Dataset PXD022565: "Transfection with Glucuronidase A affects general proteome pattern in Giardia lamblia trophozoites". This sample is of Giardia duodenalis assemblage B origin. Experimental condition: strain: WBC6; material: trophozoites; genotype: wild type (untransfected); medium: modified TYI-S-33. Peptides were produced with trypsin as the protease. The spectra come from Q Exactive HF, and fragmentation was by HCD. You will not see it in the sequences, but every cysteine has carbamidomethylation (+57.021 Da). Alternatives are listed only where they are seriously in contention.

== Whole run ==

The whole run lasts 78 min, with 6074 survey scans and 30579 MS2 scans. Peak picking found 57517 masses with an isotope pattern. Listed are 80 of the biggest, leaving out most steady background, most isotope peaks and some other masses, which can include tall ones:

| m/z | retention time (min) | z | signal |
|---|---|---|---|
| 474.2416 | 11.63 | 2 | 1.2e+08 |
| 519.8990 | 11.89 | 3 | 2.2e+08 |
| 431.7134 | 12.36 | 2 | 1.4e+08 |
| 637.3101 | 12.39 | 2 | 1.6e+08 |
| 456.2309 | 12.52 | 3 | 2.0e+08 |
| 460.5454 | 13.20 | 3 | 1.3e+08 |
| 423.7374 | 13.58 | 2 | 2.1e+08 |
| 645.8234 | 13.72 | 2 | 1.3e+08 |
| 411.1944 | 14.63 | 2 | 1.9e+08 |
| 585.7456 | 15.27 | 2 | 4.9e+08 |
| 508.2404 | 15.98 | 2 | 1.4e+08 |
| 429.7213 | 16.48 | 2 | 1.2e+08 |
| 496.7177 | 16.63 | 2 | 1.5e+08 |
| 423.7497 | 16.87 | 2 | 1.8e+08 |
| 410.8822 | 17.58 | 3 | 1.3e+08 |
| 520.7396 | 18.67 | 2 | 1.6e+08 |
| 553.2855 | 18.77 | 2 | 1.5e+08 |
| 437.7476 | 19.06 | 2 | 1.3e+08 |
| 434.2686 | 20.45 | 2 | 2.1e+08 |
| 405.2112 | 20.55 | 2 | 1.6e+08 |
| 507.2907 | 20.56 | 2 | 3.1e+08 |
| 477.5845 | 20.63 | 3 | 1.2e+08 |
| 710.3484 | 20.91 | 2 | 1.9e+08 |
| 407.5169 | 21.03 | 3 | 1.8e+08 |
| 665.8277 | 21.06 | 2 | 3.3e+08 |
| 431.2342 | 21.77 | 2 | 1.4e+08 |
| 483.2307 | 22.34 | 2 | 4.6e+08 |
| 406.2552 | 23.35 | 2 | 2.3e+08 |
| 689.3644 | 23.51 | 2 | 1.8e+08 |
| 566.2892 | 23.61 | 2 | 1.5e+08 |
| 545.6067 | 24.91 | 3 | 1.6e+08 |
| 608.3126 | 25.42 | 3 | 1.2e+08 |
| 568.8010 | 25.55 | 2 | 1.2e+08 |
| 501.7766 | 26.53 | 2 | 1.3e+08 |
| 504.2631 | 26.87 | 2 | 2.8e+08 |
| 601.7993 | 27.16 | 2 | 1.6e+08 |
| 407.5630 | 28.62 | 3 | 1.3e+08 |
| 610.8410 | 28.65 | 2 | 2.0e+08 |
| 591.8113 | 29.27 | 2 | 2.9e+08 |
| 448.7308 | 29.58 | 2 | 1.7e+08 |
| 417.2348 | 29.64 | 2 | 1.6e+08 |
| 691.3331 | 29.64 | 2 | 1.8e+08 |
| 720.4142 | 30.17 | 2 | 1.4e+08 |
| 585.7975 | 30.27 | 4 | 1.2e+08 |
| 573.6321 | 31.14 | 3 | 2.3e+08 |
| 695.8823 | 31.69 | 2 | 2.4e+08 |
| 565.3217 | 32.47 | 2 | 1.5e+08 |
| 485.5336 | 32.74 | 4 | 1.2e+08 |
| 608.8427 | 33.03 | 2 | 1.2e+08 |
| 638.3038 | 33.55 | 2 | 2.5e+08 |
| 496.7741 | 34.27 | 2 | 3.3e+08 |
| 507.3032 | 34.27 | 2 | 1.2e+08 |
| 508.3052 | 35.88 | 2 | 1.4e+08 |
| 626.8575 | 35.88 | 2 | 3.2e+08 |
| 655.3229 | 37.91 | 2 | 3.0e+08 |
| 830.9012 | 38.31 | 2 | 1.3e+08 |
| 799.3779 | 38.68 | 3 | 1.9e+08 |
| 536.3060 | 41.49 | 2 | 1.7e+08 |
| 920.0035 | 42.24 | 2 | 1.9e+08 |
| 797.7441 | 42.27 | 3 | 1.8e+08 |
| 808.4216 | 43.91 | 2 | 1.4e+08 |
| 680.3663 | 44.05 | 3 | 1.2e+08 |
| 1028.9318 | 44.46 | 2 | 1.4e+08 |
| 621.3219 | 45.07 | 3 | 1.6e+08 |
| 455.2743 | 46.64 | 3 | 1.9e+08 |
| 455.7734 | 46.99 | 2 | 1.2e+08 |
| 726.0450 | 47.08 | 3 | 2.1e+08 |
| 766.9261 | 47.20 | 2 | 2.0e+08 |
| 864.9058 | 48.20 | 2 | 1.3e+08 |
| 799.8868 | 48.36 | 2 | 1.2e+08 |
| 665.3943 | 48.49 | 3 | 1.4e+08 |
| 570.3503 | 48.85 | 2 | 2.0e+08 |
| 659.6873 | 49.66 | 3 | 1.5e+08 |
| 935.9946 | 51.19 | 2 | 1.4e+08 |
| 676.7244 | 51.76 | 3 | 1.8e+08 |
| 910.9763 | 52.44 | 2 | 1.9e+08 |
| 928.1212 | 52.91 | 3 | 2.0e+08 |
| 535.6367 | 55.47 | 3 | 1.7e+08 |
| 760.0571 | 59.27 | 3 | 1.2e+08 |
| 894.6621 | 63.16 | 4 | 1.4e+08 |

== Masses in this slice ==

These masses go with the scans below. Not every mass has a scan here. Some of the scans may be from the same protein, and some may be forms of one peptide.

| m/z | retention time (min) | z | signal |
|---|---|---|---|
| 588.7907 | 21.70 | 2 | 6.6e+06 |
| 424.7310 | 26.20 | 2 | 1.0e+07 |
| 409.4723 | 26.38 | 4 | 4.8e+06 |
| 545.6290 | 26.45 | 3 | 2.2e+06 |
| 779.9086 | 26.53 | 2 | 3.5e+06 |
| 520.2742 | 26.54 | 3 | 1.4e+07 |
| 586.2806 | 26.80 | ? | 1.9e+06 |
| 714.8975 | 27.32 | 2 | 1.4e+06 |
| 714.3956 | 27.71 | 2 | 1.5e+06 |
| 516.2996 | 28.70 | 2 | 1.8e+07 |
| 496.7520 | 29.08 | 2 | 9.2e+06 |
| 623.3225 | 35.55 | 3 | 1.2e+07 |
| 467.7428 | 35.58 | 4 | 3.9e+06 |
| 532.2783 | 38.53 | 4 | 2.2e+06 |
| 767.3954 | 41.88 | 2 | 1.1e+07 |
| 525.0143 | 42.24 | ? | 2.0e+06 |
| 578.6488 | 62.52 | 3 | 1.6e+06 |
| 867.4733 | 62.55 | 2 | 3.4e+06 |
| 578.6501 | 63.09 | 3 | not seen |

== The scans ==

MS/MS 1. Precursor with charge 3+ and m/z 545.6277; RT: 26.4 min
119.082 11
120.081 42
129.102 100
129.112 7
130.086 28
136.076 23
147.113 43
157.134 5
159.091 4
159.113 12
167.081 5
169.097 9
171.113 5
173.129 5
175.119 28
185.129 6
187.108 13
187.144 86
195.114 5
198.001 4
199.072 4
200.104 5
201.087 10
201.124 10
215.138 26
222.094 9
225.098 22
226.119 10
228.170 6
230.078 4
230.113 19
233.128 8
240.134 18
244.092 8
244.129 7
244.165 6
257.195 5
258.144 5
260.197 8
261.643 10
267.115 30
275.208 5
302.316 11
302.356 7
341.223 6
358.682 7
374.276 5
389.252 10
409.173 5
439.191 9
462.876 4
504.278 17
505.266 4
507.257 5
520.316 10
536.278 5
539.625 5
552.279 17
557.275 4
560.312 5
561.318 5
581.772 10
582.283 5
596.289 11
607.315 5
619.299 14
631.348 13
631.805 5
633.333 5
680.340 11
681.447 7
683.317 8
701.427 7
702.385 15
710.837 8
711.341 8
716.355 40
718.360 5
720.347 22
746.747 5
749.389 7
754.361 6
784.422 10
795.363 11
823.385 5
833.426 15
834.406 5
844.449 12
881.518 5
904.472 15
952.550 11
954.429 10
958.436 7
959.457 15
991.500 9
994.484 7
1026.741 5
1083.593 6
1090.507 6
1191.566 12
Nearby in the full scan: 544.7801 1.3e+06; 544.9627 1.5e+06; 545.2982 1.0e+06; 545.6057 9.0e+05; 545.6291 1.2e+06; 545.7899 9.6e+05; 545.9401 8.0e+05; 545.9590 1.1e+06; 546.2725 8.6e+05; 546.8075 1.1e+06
Matched peaks:
m/z 147.113: y1
m/z 275.208: y2
m/z 374.276: y3
m/z 681.447: y6
m/z 341.223: y6 2+
m/z 881.518: y8
m/z 952.550: y9
m/z 1083.593: y10
m/z 225.098: b2
m/z 439.191: b4
m/z 552.279: b5
m/z 683.317: b6
m/z 754.361: b7
m/z 954.429: b9
m/z 581.772: b11 2+
m/z 129.102: y1-H2O
m/z 130.086: y1-NH3
m/z 257.195: y2-H2O
m/z 539.625: p-H2O 3+
First choice: HSVDIMAAEHAVVKK (0.99)
Further peaks fit a co-eluting peptide: TLTQTMDKPDDLTR [z=3] - y1 175.119, b2 215.138, y3 389.252, y4 504.278, y5 619.299, y6 716.355, y7 844.449, y10 1191.566

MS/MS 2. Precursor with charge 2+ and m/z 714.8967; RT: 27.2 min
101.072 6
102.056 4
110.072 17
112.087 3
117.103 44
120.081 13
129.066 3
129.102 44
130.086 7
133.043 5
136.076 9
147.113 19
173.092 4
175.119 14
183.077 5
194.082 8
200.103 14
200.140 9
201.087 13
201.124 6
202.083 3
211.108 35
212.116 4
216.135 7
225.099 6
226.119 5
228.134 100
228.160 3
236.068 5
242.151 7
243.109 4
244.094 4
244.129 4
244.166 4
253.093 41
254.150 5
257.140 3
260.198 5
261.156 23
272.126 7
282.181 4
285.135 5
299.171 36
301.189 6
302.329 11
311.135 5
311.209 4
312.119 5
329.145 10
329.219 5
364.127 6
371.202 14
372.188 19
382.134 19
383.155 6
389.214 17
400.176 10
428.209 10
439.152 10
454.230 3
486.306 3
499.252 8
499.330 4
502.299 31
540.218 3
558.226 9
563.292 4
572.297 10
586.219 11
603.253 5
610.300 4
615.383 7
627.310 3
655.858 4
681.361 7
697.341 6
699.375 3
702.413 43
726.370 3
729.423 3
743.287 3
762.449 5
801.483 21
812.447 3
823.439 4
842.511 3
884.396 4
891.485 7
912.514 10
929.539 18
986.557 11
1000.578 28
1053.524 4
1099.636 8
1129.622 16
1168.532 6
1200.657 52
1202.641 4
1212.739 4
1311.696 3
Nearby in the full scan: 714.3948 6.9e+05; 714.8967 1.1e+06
Matched peaks:
m/z 147.113: y1
m/z 261.156: y2
m/z 389.214: y3
m/z 502.299: y4
m/z 615.383: y5
m/z 702.413: y6
m/z 801.483: y7
m/z 929.539: y8
m/z 1000.578: y9
m/z 1129.622: y10
m/z 1200.657: y11
m/z 228.134: b2
m/z 299.171: b3
m/z 499.252: b5
m/z 627.310: b6
m/z 129.102: y1-H2O
m/z 130.086: y1-NH3
m/z 244.129: y2-NH3
m/z 371.202: y3-H2O
m/z 372.188: y3-NH3
m/z 912.514: y8-NH3
m/z 1311.696: y12-NH3
m/z 655.858: y12-H2O 2+
m/z 211.108: b2-NH3
m/z 200.140: a2
m/z 173.092: int(AE-CO)
m/z 183.077: int(AE-H2O)
m/z 200.103: int(QA)
m/z 201.087: int(AE)
m/z 201.124: int(SI)
m/z 242.151: int(IQ)
m/z 243.109: int(QN)
m/z 272.126: int(AEA)
m/z 311.135: int(QAE-H2O)
m/z 329.145: int(QAE)
m/z 101.072: immonium Q
m/z 102.056: immonium E
First choice: VQAEAQVSIIQNK selected as M+1 (0.99)

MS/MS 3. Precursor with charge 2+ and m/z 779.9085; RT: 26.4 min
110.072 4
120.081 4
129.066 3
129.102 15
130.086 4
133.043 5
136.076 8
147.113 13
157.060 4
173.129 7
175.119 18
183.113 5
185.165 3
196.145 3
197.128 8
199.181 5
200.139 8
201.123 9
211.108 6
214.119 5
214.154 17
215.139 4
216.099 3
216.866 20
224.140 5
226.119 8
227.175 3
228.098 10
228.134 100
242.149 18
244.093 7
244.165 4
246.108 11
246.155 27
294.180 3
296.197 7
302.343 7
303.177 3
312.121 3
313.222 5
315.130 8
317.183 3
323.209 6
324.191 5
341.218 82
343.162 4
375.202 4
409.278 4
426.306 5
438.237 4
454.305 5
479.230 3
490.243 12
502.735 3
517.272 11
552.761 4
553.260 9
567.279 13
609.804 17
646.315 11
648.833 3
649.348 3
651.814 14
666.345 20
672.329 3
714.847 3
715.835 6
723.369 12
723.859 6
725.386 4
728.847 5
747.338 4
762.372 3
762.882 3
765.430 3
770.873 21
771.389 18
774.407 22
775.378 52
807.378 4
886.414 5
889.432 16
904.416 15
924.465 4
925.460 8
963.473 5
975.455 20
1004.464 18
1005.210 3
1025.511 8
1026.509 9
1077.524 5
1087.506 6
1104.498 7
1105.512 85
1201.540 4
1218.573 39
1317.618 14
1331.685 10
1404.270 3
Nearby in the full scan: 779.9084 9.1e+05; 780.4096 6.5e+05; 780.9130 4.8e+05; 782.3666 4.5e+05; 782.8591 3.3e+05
Matched peaks:
m/z 175.119: y1
m/z 246.155: y2
m/z 375.202: y3
m/z 517.272: y5
m/z 646.315: y6
m/z 774.407: y7
m/z 889.432: y8
m/z 1004.464: y9
m/z 502.735: y9 2+
m/z 1105.512: y10
m/z 553.260: y10 2+
m/z 609.804: y11 2+
m/z 1331.685: y12
m/z 666.345: y12 2+
m/z 723.369: y13 2+
m/z 228.134: b2
m/z 341.218: b3
m/z 454.305: b4
m/z 1087.506: y10-H2O
m/z 714.847: y13-NH3 2+
m/z 211.108: b2-NH3
m/z 323.209: b3-H2O
m/z 324.191: b3-NH3
m/z 1025.511: b9-NH3
m/z 200.139: a2
m/z 313.222: a3
m/z 426.306: a4
m/z 771.389: p-NH3 2+
m/z 197.128: int(IT-H2O)
m/z 199.181: int(LI-CO)
m/z 215.139: int(IT)
m/z 227.175: int(LI)
m/z 343.162: int(AAEA)
m/z 1026.509: b9-NH3 isotope
First choice: INLITDDKEAAEAR (0.99)

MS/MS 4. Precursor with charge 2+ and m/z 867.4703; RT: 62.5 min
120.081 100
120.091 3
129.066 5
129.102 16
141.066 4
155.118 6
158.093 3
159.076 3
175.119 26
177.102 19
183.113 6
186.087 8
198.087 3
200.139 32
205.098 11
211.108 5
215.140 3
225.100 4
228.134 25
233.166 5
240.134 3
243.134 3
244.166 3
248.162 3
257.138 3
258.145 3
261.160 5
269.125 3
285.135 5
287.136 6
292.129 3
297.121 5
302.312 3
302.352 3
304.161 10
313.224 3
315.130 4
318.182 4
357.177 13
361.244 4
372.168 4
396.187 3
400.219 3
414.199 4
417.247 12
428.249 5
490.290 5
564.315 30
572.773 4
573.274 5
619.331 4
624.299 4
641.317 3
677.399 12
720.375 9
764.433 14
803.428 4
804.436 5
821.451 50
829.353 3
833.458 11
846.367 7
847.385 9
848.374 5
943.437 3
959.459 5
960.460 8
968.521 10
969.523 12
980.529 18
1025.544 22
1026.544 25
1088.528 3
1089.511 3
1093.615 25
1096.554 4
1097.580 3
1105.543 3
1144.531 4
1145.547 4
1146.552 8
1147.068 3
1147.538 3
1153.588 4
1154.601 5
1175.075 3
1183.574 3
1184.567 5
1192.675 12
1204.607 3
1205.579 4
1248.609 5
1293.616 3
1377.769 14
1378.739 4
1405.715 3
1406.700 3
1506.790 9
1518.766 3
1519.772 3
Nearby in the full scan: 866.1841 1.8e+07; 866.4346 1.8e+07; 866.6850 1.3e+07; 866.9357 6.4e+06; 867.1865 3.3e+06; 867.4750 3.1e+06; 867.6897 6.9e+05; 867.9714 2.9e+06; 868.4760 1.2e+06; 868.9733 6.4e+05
Matched peaks:
m/z 248.162: y2
m/z 361.244: y3
m/z 490.290: y4
m/z 619.331: y5
m/z 720.375: y6
m/z 833.458: y7
m/z 980.529: y8
m/z 1093.615: y9
m/z 1192.675: y10
m/z 1377.769: y12
m/z 1506.790: y13
m/z 228.134: b2
m/z 357.177: b3
m/z 414.199: b4
m/z 641.317: b6
m/z 129.102: y1-H2O
m/z 211.108: b2-NH3
m/z 396.187: b4-H2O
m/z 624.299: b6-NH3
m/z 1097.580: b10-H2O
m/z 200.139: a2
m/z 297.121: int(EGQ-H2O)
m/z 315.130: int(EGQ)
m/z 120.081: immonium F
First choice: NLEGQVLFLTEELTK (0.99)
Further peaks fit a co-eluting peptide: KLADNCSGLQGFLIFHSFGGGTGAGFGSLFLER [z=4] - y1 175.119, y2 304.161, b3 313.224, y3 417.247, b4 428.249, y4 564.315, y5 677.399, y6 764.433, y7 821.451, b9 959.459, y8 968.521, y9 1025.544

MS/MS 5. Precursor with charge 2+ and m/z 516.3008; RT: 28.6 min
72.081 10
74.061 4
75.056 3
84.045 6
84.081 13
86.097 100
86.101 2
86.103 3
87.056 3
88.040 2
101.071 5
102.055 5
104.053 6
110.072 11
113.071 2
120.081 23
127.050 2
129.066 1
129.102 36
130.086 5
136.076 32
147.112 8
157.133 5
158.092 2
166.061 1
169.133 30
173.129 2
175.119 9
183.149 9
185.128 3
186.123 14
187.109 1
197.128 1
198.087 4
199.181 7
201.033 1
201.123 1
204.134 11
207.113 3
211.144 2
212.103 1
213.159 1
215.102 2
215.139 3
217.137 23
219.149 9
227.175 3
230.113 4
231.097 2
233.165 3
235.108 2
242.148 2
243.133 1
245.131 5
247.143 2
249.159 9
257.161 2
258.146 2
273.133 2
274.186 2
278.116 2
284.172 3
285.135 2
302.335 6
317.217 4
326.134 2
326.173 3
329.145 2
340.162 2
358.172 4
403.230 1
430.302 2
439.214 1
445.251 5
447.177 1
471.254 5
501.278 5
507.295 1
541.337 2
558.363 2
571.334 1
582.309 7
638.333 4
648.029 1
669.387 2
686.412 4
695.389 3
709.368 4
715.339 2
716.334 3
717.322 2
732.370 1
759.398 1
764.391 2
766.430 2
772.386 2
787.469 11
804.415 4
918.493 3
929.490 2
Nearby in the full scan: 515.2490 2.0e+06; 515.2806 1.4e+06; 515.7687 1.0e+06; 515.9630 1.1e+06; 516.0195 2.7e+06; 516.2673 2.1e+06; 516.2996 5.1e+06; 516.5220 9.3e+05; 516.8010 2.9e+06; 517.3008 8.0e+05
Matched peaks:
m/z 147.112: y1
m/z 204.134: y2
m/z 317.217: y3
m/z 430.302: y4
m/z 558.363: y5
m/z 686.412: y6
m/z 787.469: y7
m/z 918.493: y8
m/z 245.131: b2
m/z 129.102: y1-H2O
m/z 130.086: y1-NH3
m/z 186.123: y2-H2O
m/z 187.109: y2-NH3
m/z 541.337: y5-NH3
m/z 669.387: y6-NH3
m/z 217.137: a2
m/z 507.295: p-H2O 2+
m/z 340.162: int(TQQ-H2O)
m/z 358.172: int(TQQ)
m/z 471.254: int(TQQL)
m/z 74.061: immonium T
m/z 84.045: immonium Q-NH3
m/z 84.081: immonium K-NH3
m/z 86.097: immonium L/I
m/z 101.071: immonium Q
m/z 104.053: immonium M
First choice: LMTQQLIGK (0.99)
Further peaks fit a co-eluting peptide: IYAGKPLDGSEYAIHQAAR [z=4] - y1 175.119, y4 445.251, y5 582.309, y6 695.389, y7 766.430, y8 929.490

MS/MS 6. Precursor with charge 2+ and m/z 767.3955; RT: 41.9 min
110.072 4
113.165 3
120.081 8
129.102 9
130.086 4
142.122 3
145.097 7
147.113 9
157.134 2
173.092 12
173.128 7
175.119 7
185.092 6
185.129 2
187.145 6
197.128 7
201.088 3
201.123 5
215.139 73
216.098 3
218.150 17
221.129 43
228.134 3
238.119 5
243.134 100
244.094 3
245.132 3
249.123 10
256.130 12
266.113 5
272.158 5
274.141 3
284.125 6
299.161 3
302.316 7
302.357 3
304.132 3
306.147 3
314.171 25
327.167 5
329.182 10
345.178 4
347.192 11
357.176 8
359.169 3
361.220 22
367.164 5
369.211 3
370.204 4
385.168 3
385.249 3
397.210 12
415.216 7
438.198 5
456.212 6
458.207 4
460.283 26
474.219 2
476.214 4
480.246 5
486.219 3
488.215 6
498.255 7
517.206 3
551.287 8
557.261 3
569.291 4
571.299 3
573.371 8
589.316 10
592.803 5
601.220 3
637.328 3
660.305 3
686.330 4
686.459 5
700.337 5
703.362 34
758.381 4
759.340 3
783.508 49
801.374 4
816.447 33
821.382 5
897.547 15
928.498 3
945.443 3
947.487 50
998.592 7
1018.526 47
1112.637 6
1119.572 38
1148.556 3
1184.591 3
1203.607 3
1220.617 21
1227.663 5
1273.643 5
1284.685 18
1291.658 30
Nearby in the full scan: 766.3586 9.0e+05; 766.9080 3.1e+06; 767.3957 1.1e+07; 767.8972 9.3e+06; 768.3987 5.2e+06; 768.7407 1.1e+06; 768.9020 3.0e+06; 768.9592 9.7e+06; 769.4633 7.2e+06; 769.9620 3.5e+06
Matched peaks:
m/z 147.113: y1
m/z 218.150: y2
m/z 347.192: y3
m/z 460.283: y4
m/z 589.316: y5
m/z 703.362: y6
m/z 816.447: y7
m/z 947.487: y8
m/z 1018.526: y9
m/z 1119.572: y10
m/z 1220.617: y11
m/z 1291.658: y12
m/z 243.134: b2
m/z 314.171: b3
m/z 415.216: b4
m/z 129.102: y1-H2O
m/z 130.086: y1-NH3
m/z 201.123: y2-NH3
m/z 329.182: y3-H2O
m/z 686.330: y6-NH3
m/z 551.287: y10-H2O 2+
m/z 1273.643: y12-H2O
m/z 637.328: y12-H2O 2+
m/z 397.210: b4-H2O
m/z 498.255: b5-H2O
m/z 569.291: b6-H2O
m/z 700.337: b7-H2O
m/z 215.139: a2
m/z 758.381: p-H2O 2+
m/z 145.097: int(AT-CO)
m/z 173.092: int(AT)
m/z 201.088: int(EA)
m/z 216.098: int(NE-CO)
m/z 228.134: int(IN)
m/z 244.094: int(NE)
m/z 245.132: int(MI)
m/z 256.130: int(ATT-H2O)
m/z 274.141: int(ATT)
m/z 304.132: int(TAM)
m/z 345.178: int(ATTA)
m/z 357.176: int(INE)
m/z 486.219: int(NELE)
m/z 488.215: int(MINE)
First choice: LEATTAMINELEAK (0.99)

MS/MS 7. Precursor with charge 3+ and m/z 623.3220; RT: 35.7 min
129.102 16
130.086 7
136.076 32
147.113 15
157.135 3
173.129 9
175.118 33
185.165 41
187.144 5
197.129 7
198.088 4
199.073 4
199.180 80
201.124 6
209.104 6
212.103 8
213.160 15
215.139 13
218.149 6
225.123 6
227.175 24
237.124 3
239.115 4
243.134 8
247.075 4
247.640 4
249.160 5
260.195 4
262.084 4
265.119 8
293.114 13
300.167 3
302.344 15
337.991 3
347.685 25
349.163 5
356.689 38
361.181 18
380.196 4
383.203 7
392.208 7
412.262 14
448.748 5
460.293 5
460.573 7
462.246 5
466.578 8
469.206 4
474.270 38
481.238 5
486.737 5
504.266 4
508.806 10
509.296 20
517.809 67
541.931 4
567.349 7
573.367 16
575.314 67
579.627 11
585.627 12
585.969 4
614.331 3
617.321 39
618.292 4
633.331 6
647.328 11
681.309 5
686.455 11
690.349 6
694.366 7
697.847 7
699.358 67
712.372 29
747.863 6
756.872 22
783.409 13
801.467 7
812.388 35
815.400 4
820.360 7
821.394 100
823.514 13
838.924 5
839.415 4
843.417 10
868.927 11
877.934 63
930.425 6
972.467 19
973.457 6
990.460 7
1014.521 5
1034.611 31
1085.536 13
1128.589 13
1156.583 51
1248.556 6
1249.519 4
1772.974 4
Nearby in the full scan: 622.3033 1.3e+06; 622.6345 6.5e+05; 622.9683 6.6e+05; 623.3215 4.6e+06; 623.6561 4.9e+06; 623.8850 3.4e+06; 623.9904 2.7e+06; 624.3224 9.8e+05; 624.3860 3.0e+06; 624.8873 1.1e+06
Matched peaks:
m/z 175.118: y1
m/z 361.181: y3
m/z 474.270: y4
m/z 575.314: y5
m/z 712.372: y6
m/z 356.689: y6 2+
m/z 783.409: y7
m/z 392.208: y7 2+
m/z 448.748: y8 2+
m/z 699.358: y12 2+
m/z 756.872: y13 2+
m/z 821.394: y14 2+
m/z 877.934: y15 2+
m/z 585.627: y15 3+
m/z 227.175: b2
m/z 843.417: b7
m/z 972.467: b8
m/z 486.737: b8 2+
m/z 1085.536: b9
m/z 1156.583: b10
m/z 647.328: b11 2+
m/z 697.847: b12 2+
m/z 694.366: y6-H2O
m/z 347.685: y6-H2O 2+
m/z 383.203: y7-H2O 2+
m/z 504.266: y9-H2O 2+
m/z 690.349: y12-H2O 2+
m/z 747.863: y13-H2O 2+
m/z 812.388: y14-H2O 2+
m/z 868.927: y15-H2O 2+
m/z 199.180: a2
m/z 1128.589: a10
m/z 617.321: p-H2O 3+
m/z 187.144: int(TL-CO)
m/z 197.129: int(TL-H2O)
m/z 209.104: int(AH)
m/z 215.139: int(TL)
m/z 225.123: int(LE-H2O)
m/z 239.115: int(HT)
m/z 243.134: int(LE)
First choice: LLEDTRDELAHTLGER (0.99)

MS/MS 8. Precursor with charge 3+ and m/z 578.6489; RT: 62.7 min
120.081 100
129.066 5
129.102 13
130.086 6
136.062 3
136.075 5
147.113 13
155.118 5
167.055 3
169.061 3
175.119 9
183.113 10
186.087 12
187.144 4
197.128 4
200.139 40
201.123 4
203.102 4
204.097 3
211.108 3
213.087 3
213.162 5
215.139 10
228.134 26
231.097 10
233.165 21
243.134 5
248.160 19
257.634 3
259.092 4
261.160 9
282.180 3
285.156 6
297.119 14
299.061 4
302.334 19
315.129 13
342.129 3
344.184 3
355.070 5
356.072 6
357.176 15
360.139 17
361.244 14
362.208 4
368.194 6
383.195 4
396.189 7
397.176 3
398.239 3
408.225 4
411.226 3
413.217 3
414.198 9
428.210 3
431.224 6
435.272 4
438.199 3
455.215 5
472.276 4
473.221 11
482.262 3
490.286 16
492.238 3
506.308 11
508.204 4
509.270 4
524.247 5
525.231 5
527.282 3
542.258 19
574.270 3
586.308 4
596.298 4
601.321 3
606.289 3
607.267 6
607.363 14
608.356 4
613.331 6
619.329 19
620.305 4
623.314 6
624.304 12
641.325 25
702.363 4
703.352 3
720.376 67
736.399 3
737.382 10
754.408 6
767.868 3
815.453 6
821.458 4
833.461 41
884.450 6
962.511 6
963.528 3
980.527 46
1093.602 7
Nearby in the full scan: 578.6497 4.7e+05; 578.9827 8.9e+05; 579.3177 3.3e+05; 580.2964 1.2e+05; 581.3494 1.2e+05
Same neutral mass as scan 4, in a different charge state and at about the same time. Recurring here: scan 4's b6, y2, y3, y4, y5, y6, y7 and y8.
Matched peaks:
m/z 147.113: y1
m/z 248.160: y2
m/z 361.244: y3
m/z 490.286: y4
m/z 619.329: y5
m/z 720.376: y6
m/z 833.461: y7
m/z 980.527: y8
m/z 228.134: b2
m/z 357.176: b3
m/z 414.198: b4
m/z 542.258: b5
m/z 641.325: b6
m/z 754.408: b7
m/z 129.102: y1-H2O
m/z 130.086: y1-NH3
m/z 472.276: y4-H2O
m/z 601.321: y5-H2O
m/z 702.363: y6-H2O
m/z 703.352: y6-NH3
m/z 815.453: y7-H2O
m/z 408.225: y7-H2O 2+
m/z 962.511: y8-H2O
m/z 211.108: b2-NH3
m/z 396.189: b4-H2O
m/z 397.176: b4-NH3
m/z 524.247: b5-H2O
m/z 525.231: b5-NH3
m/z 623.314: b6-H2O
m/z 624.304: b6-NH3
m/z 736.399: b7-H2O
m/z 737.382: b7-NH3
m/z 884.450: b8-NH3
m/z 200.139: a2
m/z 613.331: a6
m/z 186.087: int(GQ)
m/z 187.144: int(LT-CO)
m/z 197.128: int(LT-H2O)
m/z 203.102: int(TE-CO)
m/z 213.087: int(TE-H2O)
m/z 213.162: int(VL)
m/z 215.139: int(LT)
m/z 231.097: int(TE)
m/z 233.165: int(LF-CO)
m/z 243.134: int(LE)
m/z 259.092: int(EE)
m/z 261.160: int(LF)
m/z 285.156: int(GQV)
m/z 297.119: int(EGQ-H2O)
m/z 315.129: int(EGQ)
m/z 342.129: int(TEE-H2O)
m/z 344.184: int(LTE)
m/z 360.139: int(TEE)
m/z 362.208: int(FLT)
m/z 398.239: int(GQVL)
m/z 473.221: int(LTEE)
m/z 120.081: immonium F
First choice: NLEGQVLFLTEELTK (0.99)

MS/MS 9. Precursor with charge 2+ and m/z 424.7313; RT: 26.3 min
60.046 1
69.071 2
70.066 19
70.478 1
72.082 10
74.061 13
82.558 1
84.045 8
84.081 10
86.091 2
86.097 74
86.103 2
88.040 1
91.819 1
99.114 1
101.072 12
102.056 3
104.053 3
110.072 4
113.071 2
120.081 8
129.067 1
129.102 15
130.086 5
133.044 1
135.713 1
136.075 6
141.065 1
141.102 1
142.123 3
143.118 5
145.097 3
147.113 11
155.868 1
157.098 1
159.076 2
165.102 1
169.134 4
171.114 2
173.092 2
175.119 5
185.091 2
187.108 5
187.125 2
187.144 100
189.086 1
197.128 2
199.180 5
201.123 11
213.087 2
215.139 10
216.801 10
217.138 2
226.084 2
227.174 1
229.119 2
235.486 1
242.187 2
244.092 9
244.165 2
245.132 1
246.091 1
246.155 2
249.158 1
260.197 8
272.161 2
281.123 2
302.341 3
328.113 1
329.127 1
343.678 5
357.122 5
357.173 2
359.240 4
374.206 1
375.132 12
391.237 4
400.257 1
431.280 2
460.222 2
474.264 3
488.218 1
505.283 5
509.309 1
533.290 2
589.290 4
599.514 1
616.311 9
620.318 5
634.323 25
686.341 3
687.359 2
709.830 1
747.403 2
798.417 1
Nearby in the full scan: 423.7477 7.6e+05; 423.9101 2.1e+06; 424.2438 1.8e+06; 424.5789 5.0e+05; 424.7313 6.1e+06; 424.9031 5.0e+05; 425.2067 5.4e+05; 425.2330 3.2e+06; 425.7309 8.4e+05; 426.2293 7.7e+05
Matched peaks:
m/z 147.113: y1
m/z 260.197: y2
m/z 391.237: y3
m/z 505.283: y4
m/z 634.323: y5
m/z 747.403: y6
m/z 374.206: y6 2+
m/z 215.139: b2
m/z 129.102: y1-H2O
m/z 130.086: y1-NH3
m/z 242.187: y2-H2O
m/z 616.311: y5-H2O
m/z 197.128: b2-H2O
m/z 74.061: a1
m/z 187.144: a2
m/z 217.138: int(ML-CO)
m/z 226.084: int(EN-H2O)
m/z 244.092: int(EN)
m/z 245.132: int(ML)
m/z 246.091: int(NM)
m/z 357.122: int(ENM-H2O)
m/z 375.132: int(ENM)
m/z 488.218: int(IENM)
m/z 84.045: immonium E-H2O
m/z 84.081: immonium K-NH3
m/z 86.097: immonium L/I
m/z 102.056: immonium E
m/z 104.053: immonium M
First choice: TIENMLK (0.99)

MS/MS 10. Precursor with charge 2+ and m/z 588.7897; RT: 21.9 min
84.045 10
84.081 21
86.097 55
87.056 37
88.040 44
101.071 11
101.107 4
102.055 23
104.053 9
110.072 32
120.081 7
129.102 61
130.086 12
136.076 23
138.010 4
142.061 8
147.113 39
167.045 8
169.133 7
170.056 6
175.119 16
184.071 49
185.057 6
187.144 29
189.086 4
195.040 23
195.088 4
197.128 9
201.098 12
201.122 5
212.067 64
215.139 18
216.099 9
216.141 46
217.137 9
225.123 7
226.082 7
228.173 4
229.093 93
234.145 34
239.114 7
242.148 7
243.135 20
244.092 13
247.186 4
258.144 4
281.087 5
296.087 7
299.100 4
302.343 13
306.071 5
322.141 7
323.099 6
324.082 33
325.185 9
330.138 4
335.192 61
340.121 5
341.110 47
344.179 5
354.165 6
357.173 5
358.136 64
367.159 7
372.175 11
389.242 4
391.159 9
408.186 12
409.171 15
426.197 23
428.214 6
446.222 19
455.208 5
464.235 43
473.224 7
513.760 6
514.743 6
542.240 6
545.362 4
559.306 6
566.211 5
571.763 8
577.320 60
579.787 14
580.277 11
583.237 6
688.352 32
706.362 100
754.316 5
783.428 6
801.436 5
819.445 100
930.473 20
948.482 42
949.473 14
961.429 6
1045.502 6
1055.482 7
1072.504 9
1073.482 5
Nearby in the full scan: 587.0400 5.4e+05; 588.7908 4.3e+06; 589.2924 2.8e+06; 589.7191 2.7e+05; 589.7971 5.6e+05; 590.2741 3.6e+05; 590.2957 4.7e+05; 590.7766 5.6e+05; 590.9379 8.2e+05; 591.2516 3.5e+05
Matched peaks:
m/z 147.113: y1
m/z 234.145: y2
m/z 335.192: y3
m/z 464.235: y4
m/z 577.320: y5
m/z 706.362: y6
m/z 819.445: y7
m/z 948.482: y8
m/z 229.093: b2
m/z 358.136: b3
m/z 129.102: y1-H2O
m/z 130.086: y1-NH3
m/z 446.222: y4-H2O
m/z 559.306: y5-H2O
m/z 688.352: y6-H2O
m/z 801.436: y7-H2O
m/z 930.473: y8-H2O
m/z 1045.502: y9-NH3
m/z 212.067: b2-NH3
m/z 340.121: b3-H2O
m/z 341.110: b3-NH3
m/z 583.237: b5-NH3
m/z 87.056: a1
m/z 201.098: a2
m/z 330.138: a3
m/z 579.787: p-H2O 2+
m/z 580.277: p-NH3 2+
m/z 189.086: int(TS)
m/z 215.139: int(EL-CO)
m/z 216.099: int(NE-CO)
m/z 225.123: int(EL-H2O)
m/z 226.082: int(NE-H2O)
m/z 243.135: int(EL)
m/z 244.092: int(NE)
m/z 344.179: int(IET)
m/z 354.165: int(ELE-H2O)
m/z 372.175: int(ELE)
m/z 473.224: int(EIET)
m/z 84.045: immonium E-H2O
m/z 84.081: immonium K-NH3
m/z 86.097: immonium L/I
m/z 101.107: immonium K
m/z 102.055: immonium E
First choice: NNELEIETSK (0.99)

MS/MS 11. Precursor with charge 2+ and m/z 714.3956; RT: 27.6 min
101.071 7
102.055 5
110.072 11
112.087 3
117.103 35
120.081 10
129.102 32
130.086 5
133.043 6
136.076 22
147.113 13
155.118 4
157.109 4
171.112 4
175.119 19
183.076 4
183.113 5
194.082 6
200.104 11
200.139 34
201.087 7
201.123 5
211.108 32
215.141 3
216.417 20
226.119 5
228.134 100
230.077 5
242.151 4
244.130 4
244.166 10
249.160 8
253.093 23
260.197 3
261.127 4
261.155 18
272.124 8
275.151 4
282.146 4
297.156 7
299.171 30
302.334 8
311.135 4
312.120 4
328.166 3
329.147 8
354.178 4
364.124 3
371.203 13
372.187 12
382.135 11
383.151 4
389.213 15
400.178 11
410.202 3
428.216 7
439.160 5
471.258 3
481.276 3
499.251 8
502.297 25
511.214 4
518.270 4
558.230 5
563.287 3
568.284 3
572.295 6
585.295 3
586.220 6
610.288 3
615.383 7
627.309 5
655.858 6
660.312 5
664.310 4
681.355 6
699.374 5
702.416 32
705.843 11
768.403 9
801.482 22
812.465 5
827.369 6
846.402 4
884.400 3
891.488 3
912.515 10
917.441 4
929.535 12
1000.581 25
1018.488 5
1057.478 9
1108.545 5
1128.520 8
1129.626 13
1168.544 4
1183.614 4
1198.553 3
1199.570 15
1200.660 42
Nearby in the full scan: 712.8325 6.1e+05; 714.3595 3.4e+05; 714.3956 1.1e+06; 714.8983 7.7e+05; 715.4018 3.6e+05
Matched peaks:
m/z 147.113: y1
m/z 261.155: y2
m/z 389.213: y3
m/z 502.297: y4
m/z 615.383: y5
m/z 702.416: y6
m/z 801.482: y7
m/z 929.535: y8
m/z 1000.581: y9
m/z 1129.626: y10
m/z 1200.660: y11
m/z 228.134: b2
m/z 299.171: b3
m/z 428.216: b4
m/z 499.251: b5
m/z 627.309: b6
m/z 129.102: y1-H2O
m/z 130.086: y1-NH3
m/z 244.130: y2-NH3
m/z 371.203: y3-H2O
m/z 372.187: y3-NH3
m/z 912.515: y8-NH3
m/z 655.858: y12-H2O 2+
m/z 211.108: b2-NH3
m/z 282.146: b3-NH3
m/z 410.202: b4-H2O
m/z 610.288: b6-NH3
m/z 200.139: a2
m/z 471.258: a5
m/z 183.076: int(AE-H2O)
m/z 183.113: int(SI-H2O)
m/z 200.104: int(QA)
m/z 201.087: int(AE)
m/z 201.123: int(SI)
m/z 242.151: int(IQ)
m/z 272.124: int(AEA)
m/z 311.135: int(QAE-H2O)
m/z 329.147: int(QAE)
m/z 101.071: immonium Q
m/z 102.055: immonium E
First choice: VQAEAQVSIIQNK (0.99)

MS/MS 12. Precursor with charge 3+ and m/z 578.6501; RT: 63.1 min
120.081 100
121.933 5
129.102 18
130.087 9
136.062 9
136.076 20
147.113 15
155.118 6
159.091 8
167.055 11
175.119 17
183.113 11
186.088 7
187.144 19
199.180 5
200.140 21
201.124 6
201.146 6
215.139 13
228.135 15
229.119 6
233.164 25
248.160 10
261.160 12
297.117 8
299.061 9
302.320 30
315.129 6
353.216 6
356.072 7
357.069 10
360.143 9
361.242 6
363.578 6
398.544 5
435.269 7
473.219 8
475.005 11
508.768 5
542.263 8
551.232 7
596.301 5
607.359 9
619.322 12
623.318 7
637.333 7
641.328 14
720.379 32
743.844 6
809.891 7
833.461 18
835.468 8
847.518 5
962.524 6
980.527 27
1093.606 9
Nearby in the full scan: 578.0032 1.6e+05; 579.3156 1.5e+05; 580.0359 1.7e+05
Same neutral mass as scan 4, at another charge. Recurring here: that scan's b6, y2, y3, y5, y6, y7, y8 and y9.
Matched peaks:
m/z 147.113: y1
m/z 248.160: y2
m/z 361.242: y3
m/z 619.322: y5
m/z 720.379: y6
m/z 833.461: y7
m/z 980.527: y8
m/z 1093.606: y9
m/z 228.135: b2
m/z 542.263: b5
m/z 641.328: b6
m/z 129.102: y1-H2O
m/z 130.087: y1-NH3
m/z 962.524: y8-H2O
m/z 623.318: b6-H2O
m/z 200.140: a2
m/z 186.088: int(GQ)
m/z 187.144: int(LT-CO)
m/z 215.139: int(LT)
m/z 233.164: int(LF-CO)
m/z 261.160: int(LF)
m/z 297.117: int(EGQ-H2O)
m/z 315.129: int(EGQ)
m/z 120.081: immonium F
m/z 201.146: a2 isotope
First choice: NLEGQVLFLTEELTK (0.99)

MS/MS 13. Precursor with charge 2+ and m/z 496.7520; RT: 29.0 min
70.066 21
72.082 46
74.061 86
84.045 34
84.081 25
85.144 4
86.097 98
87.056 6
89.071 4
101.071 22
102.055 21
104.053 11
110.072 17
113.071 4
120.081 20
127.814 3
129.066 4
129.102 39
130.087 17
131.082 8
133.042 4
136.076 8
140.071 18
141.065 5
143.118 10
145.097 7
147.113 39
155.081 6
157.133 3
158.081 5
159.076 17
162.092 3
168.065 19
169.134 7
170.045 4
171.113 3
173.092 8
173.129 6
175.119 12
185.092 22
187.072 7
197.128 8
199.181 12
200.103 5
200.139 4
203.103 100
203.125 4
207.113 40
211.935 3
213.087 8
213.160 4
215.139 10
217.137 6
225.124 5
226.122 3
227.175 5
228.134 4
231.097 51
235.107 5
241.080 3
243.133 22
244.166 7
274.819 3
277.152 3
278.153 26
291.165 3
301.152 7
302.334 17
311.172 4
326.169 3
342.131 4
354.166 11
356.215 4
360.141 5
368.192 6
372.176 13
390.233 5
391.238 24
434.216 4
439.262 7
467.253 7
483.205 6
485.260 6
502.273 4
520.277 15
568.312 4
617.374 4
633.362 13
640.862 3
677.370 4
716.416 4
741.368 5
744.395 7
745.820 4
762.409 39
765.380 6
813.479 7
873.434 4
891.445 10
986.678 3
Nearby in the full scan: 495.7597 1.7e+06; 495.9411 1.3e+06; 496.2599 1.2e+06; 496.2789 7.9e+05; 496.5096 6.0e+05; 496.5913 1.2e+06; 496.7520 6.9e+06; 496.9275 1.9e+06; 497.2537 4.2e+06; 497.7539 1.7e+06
Matched peaks:
m/z 147.113: y1
m/z 278.153: y2
m/z 391.238: y3
m/z 520.277: y4
m/z 633.362: y5
m/z 762.409: y6
m/z 891.445: y7
m/z 231.097: b2
m/z 360.141: b3
m/z 129.102: y1-H2O
m/z 130.087: y1-NH3
m/z 502.273: y4-H2O
m/z 744.395: y6-H2O
m/z 873.434: y7-H2O
m/z 213.087: b2-H2O
m/z 342.131: b3-H2O
m/z 74.061: a1
m/z 203.103: a2
m/z 215.139: int(EL-CO)
m/z 225.124: int(EL-H2O)
m/z 243.133: int(EL)
m/z 354.166: int(EEL-H2O)
m/z 372.176: int(EEL)
m/z 485.260: int(ELEL)
m/z 84.045: immonium E-H2O
m/z 84.081: immonium K-NH3
m/z 86.097: immonium L/I
m/z 102.055: immonium E
m/z 104.053: immonium M
First choice: TEELELMK (0.99)

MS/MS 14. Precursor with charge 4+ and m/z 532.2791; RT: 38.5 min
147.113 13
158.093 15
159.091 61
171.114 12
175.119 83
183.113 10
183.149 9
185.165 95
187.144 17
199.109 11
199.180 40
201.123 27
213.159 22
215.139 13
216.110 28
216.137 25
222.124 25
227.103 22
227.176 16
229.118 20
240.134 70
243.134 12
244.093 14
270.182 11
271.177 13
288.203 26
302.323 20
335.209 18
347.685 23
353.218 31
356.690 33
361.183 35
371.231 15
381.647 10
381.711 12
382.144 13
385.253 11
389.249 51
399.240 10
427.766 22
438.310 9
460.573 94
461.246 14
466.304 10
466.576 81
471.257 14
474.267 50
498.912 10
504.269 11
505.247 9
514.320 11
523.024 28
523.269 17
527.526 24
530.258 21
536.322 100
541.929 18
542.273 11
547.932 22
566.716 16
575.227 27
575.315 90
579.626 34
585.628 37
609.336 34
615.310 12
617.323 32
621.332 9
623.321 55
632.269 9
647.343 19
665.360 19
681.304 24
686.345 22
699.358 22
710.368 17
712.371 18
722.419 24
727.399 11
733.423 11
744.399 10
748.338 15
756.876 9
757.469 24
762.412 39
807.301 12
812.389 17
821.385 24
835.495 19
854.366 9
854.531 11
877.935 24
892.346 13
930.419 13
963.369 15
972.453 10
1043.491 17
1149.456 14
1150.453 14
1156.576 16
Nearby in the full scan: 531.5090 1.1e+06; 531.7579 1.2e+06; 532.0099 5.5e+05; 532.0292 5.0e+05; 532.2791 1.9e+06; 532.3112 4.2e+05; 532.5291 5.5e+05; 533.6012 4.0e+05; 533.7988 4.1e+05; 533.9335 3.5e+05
Matched peaks:
m/z 175.119: y1
m/z 361.183: y3
m/z 474.267: y4
m/z 575.315: y5
m/z 712.371: y6
m/z 356.690: y6 2+
m/z 699.358: y12 2+
m/z 466.576: y12 3+
m/z 756.876: y13 2+
m/z 547.932: y14 3+
m/z 877.935: y15 2+
m/z 585.628: y15 3+
m/z 623.321: y16 3+
m/z 371.231: b3
m/z 158.093: y1-NH3
m/z 347.685: y6-H2O 2+
m/z 504.269: y9-H2O 2+
m/z 240.134: b2-H2O
m/z 353.218: b3-H2O
m/z 466.304: b4-H2O
m/z 710.368: b6-H2O
m/z 542.273: b9-NH3 2+
m/z 527.526: p-H2O 4+
First choice: EKLLEDTRDELAHTLGER selected as M+1 (0.99)

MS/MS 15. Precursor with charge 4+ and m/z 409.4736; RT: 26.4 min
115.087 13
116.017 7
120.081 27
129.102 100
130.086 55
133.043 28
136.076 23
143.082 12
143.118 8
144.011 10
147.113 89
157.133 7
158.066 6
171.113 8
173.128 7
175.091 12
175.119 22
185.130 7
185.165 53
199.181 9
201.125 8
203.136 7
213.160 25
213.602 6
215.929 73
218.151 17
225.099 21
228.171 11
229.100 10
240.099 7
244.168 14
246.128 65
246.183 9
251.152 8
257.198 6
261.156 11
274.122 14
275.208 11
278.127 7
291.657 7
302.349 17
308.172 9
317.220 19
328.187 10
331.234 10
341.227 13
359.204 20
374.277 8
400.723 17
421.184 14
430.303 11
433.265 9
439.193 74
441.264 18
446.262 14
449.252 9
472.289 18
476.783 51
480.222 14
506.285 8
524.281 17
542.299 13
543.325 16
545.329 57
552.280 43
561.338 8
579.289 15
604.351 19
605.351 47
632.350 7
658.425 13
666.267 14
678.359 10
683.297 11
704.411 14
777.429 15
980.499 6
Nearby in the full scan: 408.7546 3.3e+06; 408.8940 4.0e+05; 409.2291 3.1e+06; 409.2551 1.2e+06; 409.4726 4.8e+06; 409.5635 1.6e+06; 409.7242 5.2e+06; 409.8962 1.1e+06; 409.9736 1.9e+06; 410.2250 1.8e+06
Same neutral mass as scan 1, in a different charge state and at about the same time. Shared peaks include that scan's b2, b4, b5, y1, y2, y3 and y6 2+.
Matched peaks:
m/z 147.113: y1
m/z 275.208: y2
m/z 374.277: y3
m/z 341.227: y6 2+
m/z 441.264: y8 2+
m/z 476.783: y9 2+
m/z 542.299: y10 2+
m/z 225.099: b2
m/z 439.193: b4
m/z 552.280: b5
m/z 129.102: y1-H2O
m/z 130.086: y1-NH3
m/z 257.198: y2-H2O
m/z 421.184: b4-H2O
m/z 524.281: a5
m/z 274.122: int(MAA)
m/z 308.172: int(HAV)
m/z 328.187: int(VDI)
First choice: HSVDIMAAEHAVVKK (0.99)
Further peaks fit a co-eluting peptide: TPLHYAALSPR [z=3] - y1 175.119, y3 359.204, b4 449.252, y4 472.289, y5 543.325, y7 777.429

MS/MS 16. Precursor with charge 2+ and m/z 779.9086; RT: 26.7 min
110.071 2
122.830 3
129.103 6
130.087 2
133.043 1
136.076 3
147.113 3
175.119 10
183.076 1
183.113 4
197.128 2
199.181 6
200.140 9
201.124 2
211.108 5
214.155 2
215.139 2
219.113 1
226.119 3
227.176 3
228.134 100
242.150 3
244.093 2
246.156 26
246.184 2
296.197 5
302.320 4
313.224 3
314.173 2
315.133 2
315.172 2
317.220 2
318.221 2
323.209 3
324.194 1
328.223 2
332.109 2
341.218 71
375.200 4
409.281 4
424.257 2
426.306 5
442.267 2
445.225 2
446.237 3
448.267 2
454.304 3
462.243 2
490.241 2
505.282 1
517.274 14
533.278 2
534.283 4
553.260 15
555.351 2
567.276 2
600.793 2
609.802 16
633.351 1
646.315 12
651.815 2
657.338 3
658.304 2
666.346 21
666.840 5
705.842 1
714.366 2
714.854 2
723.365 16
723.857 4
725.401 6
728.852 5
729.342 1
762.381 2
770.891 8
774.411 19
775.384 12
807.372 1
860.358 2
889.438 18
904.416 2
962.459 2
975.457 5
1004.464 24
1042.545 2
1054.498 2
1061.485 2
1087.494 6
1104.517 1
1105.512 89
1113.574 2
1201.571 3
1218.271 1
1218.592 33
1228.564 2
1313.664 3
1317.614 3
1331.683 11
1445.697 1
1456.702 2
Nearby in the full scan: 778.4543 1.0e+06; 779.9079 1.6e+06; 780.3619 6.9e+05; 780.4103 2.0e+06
The same precursor as scan 3 and at about the same time. Shared peaks include scan 3's y8, y9, y10, y10 2+, y11 2+, y12, y12 2+ and y13 2+.
Matched peaks:
m/z 175.119: y1
m/z 246.156: y2
m/z 375.200: y3
m/z 446.237: y4
m/z 517.274: y5
m/z 646.315: y6
m/z 774.411: y7
m/z 889.438: y8
m/z 445.225: y8 2+
m/z 1004.464: y9
m/z 1105.512: y10
m/z 553.260: y10 2+
m/z 1218.592: y11
m/z 609.802: y11 2+
m/z 1331.683: y12
m/z 666.346: y12 2+
m/z 723.365: y13 2+
m/z 228.134: b2
m/z 341.218: b3
m/z 454.304: b4
m/z 555.351: b5
m/z 1042.545: b9
m/z 1113.574: b10
m/z 1313.664: b12
m/z 657.338: b12 2+
m/z 1087.494: y10-H2O
m/z 1201.571: y11-NH3
m/z 600.793: y11-H2O 2+
m/z 714.366: y13-H2O 2+
m/z 714.854: y13-NH3 2+
m/z 211.108: b2-NH3
m/z 323.209: b3-H2O
m/z 324.194: b3-NH3
m/z 200.140: a2
m/z 313.224: a3
m/z 426.306: a4
m/z 197.128: int(IT-H2O)
m/z 199.181: int(LI-CO)
m/z 215.139: int(IT)
m/z 227.176: int(LI)
m/z 328.223: int(LIT)
m/z 332.109: int(TDD)
m/z 442.267: int(NLIT)
First choice: INLITDDKEAAEAR (0.99)

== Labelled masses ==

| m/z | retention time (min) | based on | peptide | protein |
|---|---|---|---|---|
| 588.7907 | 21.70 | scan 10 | NNELEIETSK | Protein 21.1 (A0A132NZ59) |
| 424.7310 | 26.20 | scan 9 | TIENMLK | Protein 21.1 (A0A132NZ59) |
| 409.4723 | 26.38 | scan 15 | HSVDIMAAEHAVVKK | Protein 21.1 (A0A132NZ59) |
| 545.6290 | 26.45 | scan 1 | HSVDIMAAEHAVVKK | Protein 21.1 (A0A132NZ59) |
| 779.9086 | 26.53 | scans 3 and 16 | INLITDDKEAAEAR | Protein 21.1 (A0A132NZ59) |
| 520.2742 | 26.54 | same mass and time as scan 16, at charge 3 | INLITDDKEAAEAR | Protein 21.1 (A0A132NZ59) |
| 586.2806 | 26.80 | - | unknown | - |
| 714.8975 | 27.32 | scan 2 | VQAEAQVSIIQNK selected as M+1 | Protein 21.1 (A0A132NZ59) |
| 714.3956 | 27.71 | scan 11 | VQAEAQVSIIQNK | Protein 21.1 (A0A132NZ59) |
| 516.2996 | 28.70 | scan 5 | LMTQQLIGK | Protein 21.1 (A0A132NZ59) |
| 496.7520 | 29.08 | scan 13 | TEELELMK | Protein 21.1 (A0A132NZ59) |
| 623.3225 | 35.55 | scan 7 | LLEDTRDELAHTLGER | Protein 21.1 (A0A132NZ59) |
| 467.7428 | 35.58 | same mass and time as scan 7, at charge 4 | LLEDTRDELAHTLGER | Protein 21.1 (A0A132NZ59) |
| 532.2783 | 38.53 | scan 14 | EKLLEDTRDELAHTLGER selected as M+1 | Protein 21.1 (A0A132NZ59) |
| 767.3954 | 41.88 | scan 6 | LEATTAMINELEAK | Protein 21.1 (A0A132NZ59) |
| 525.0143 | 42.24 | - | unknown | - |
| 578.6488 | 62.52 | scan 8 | NLEGQVLFLTEELTK | Protein 21.1 (A0A132NZ59) |
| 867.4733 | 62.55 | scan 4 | NLEGQVLFLTEELTK | Protein 21.1 (A0A132NZ59) |
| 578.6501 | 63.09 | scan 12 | NLEGQVLFLTEELTK | Protein 21.1 (A0A132NZ59) |

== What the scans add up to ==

- Scans 1, 2, 3, 4, 5, 6, 7, 8, 9, 10, 11, 12, 13, 14, 15 and 16: 11 peptides of Protein 21.1 (QR46_0672, A0A132NZ59). These scans cover residues 389-395, 405-427, 437-449, 464-487, 497-505, 510-527, 534-547 and 564-578 of its 937 residues.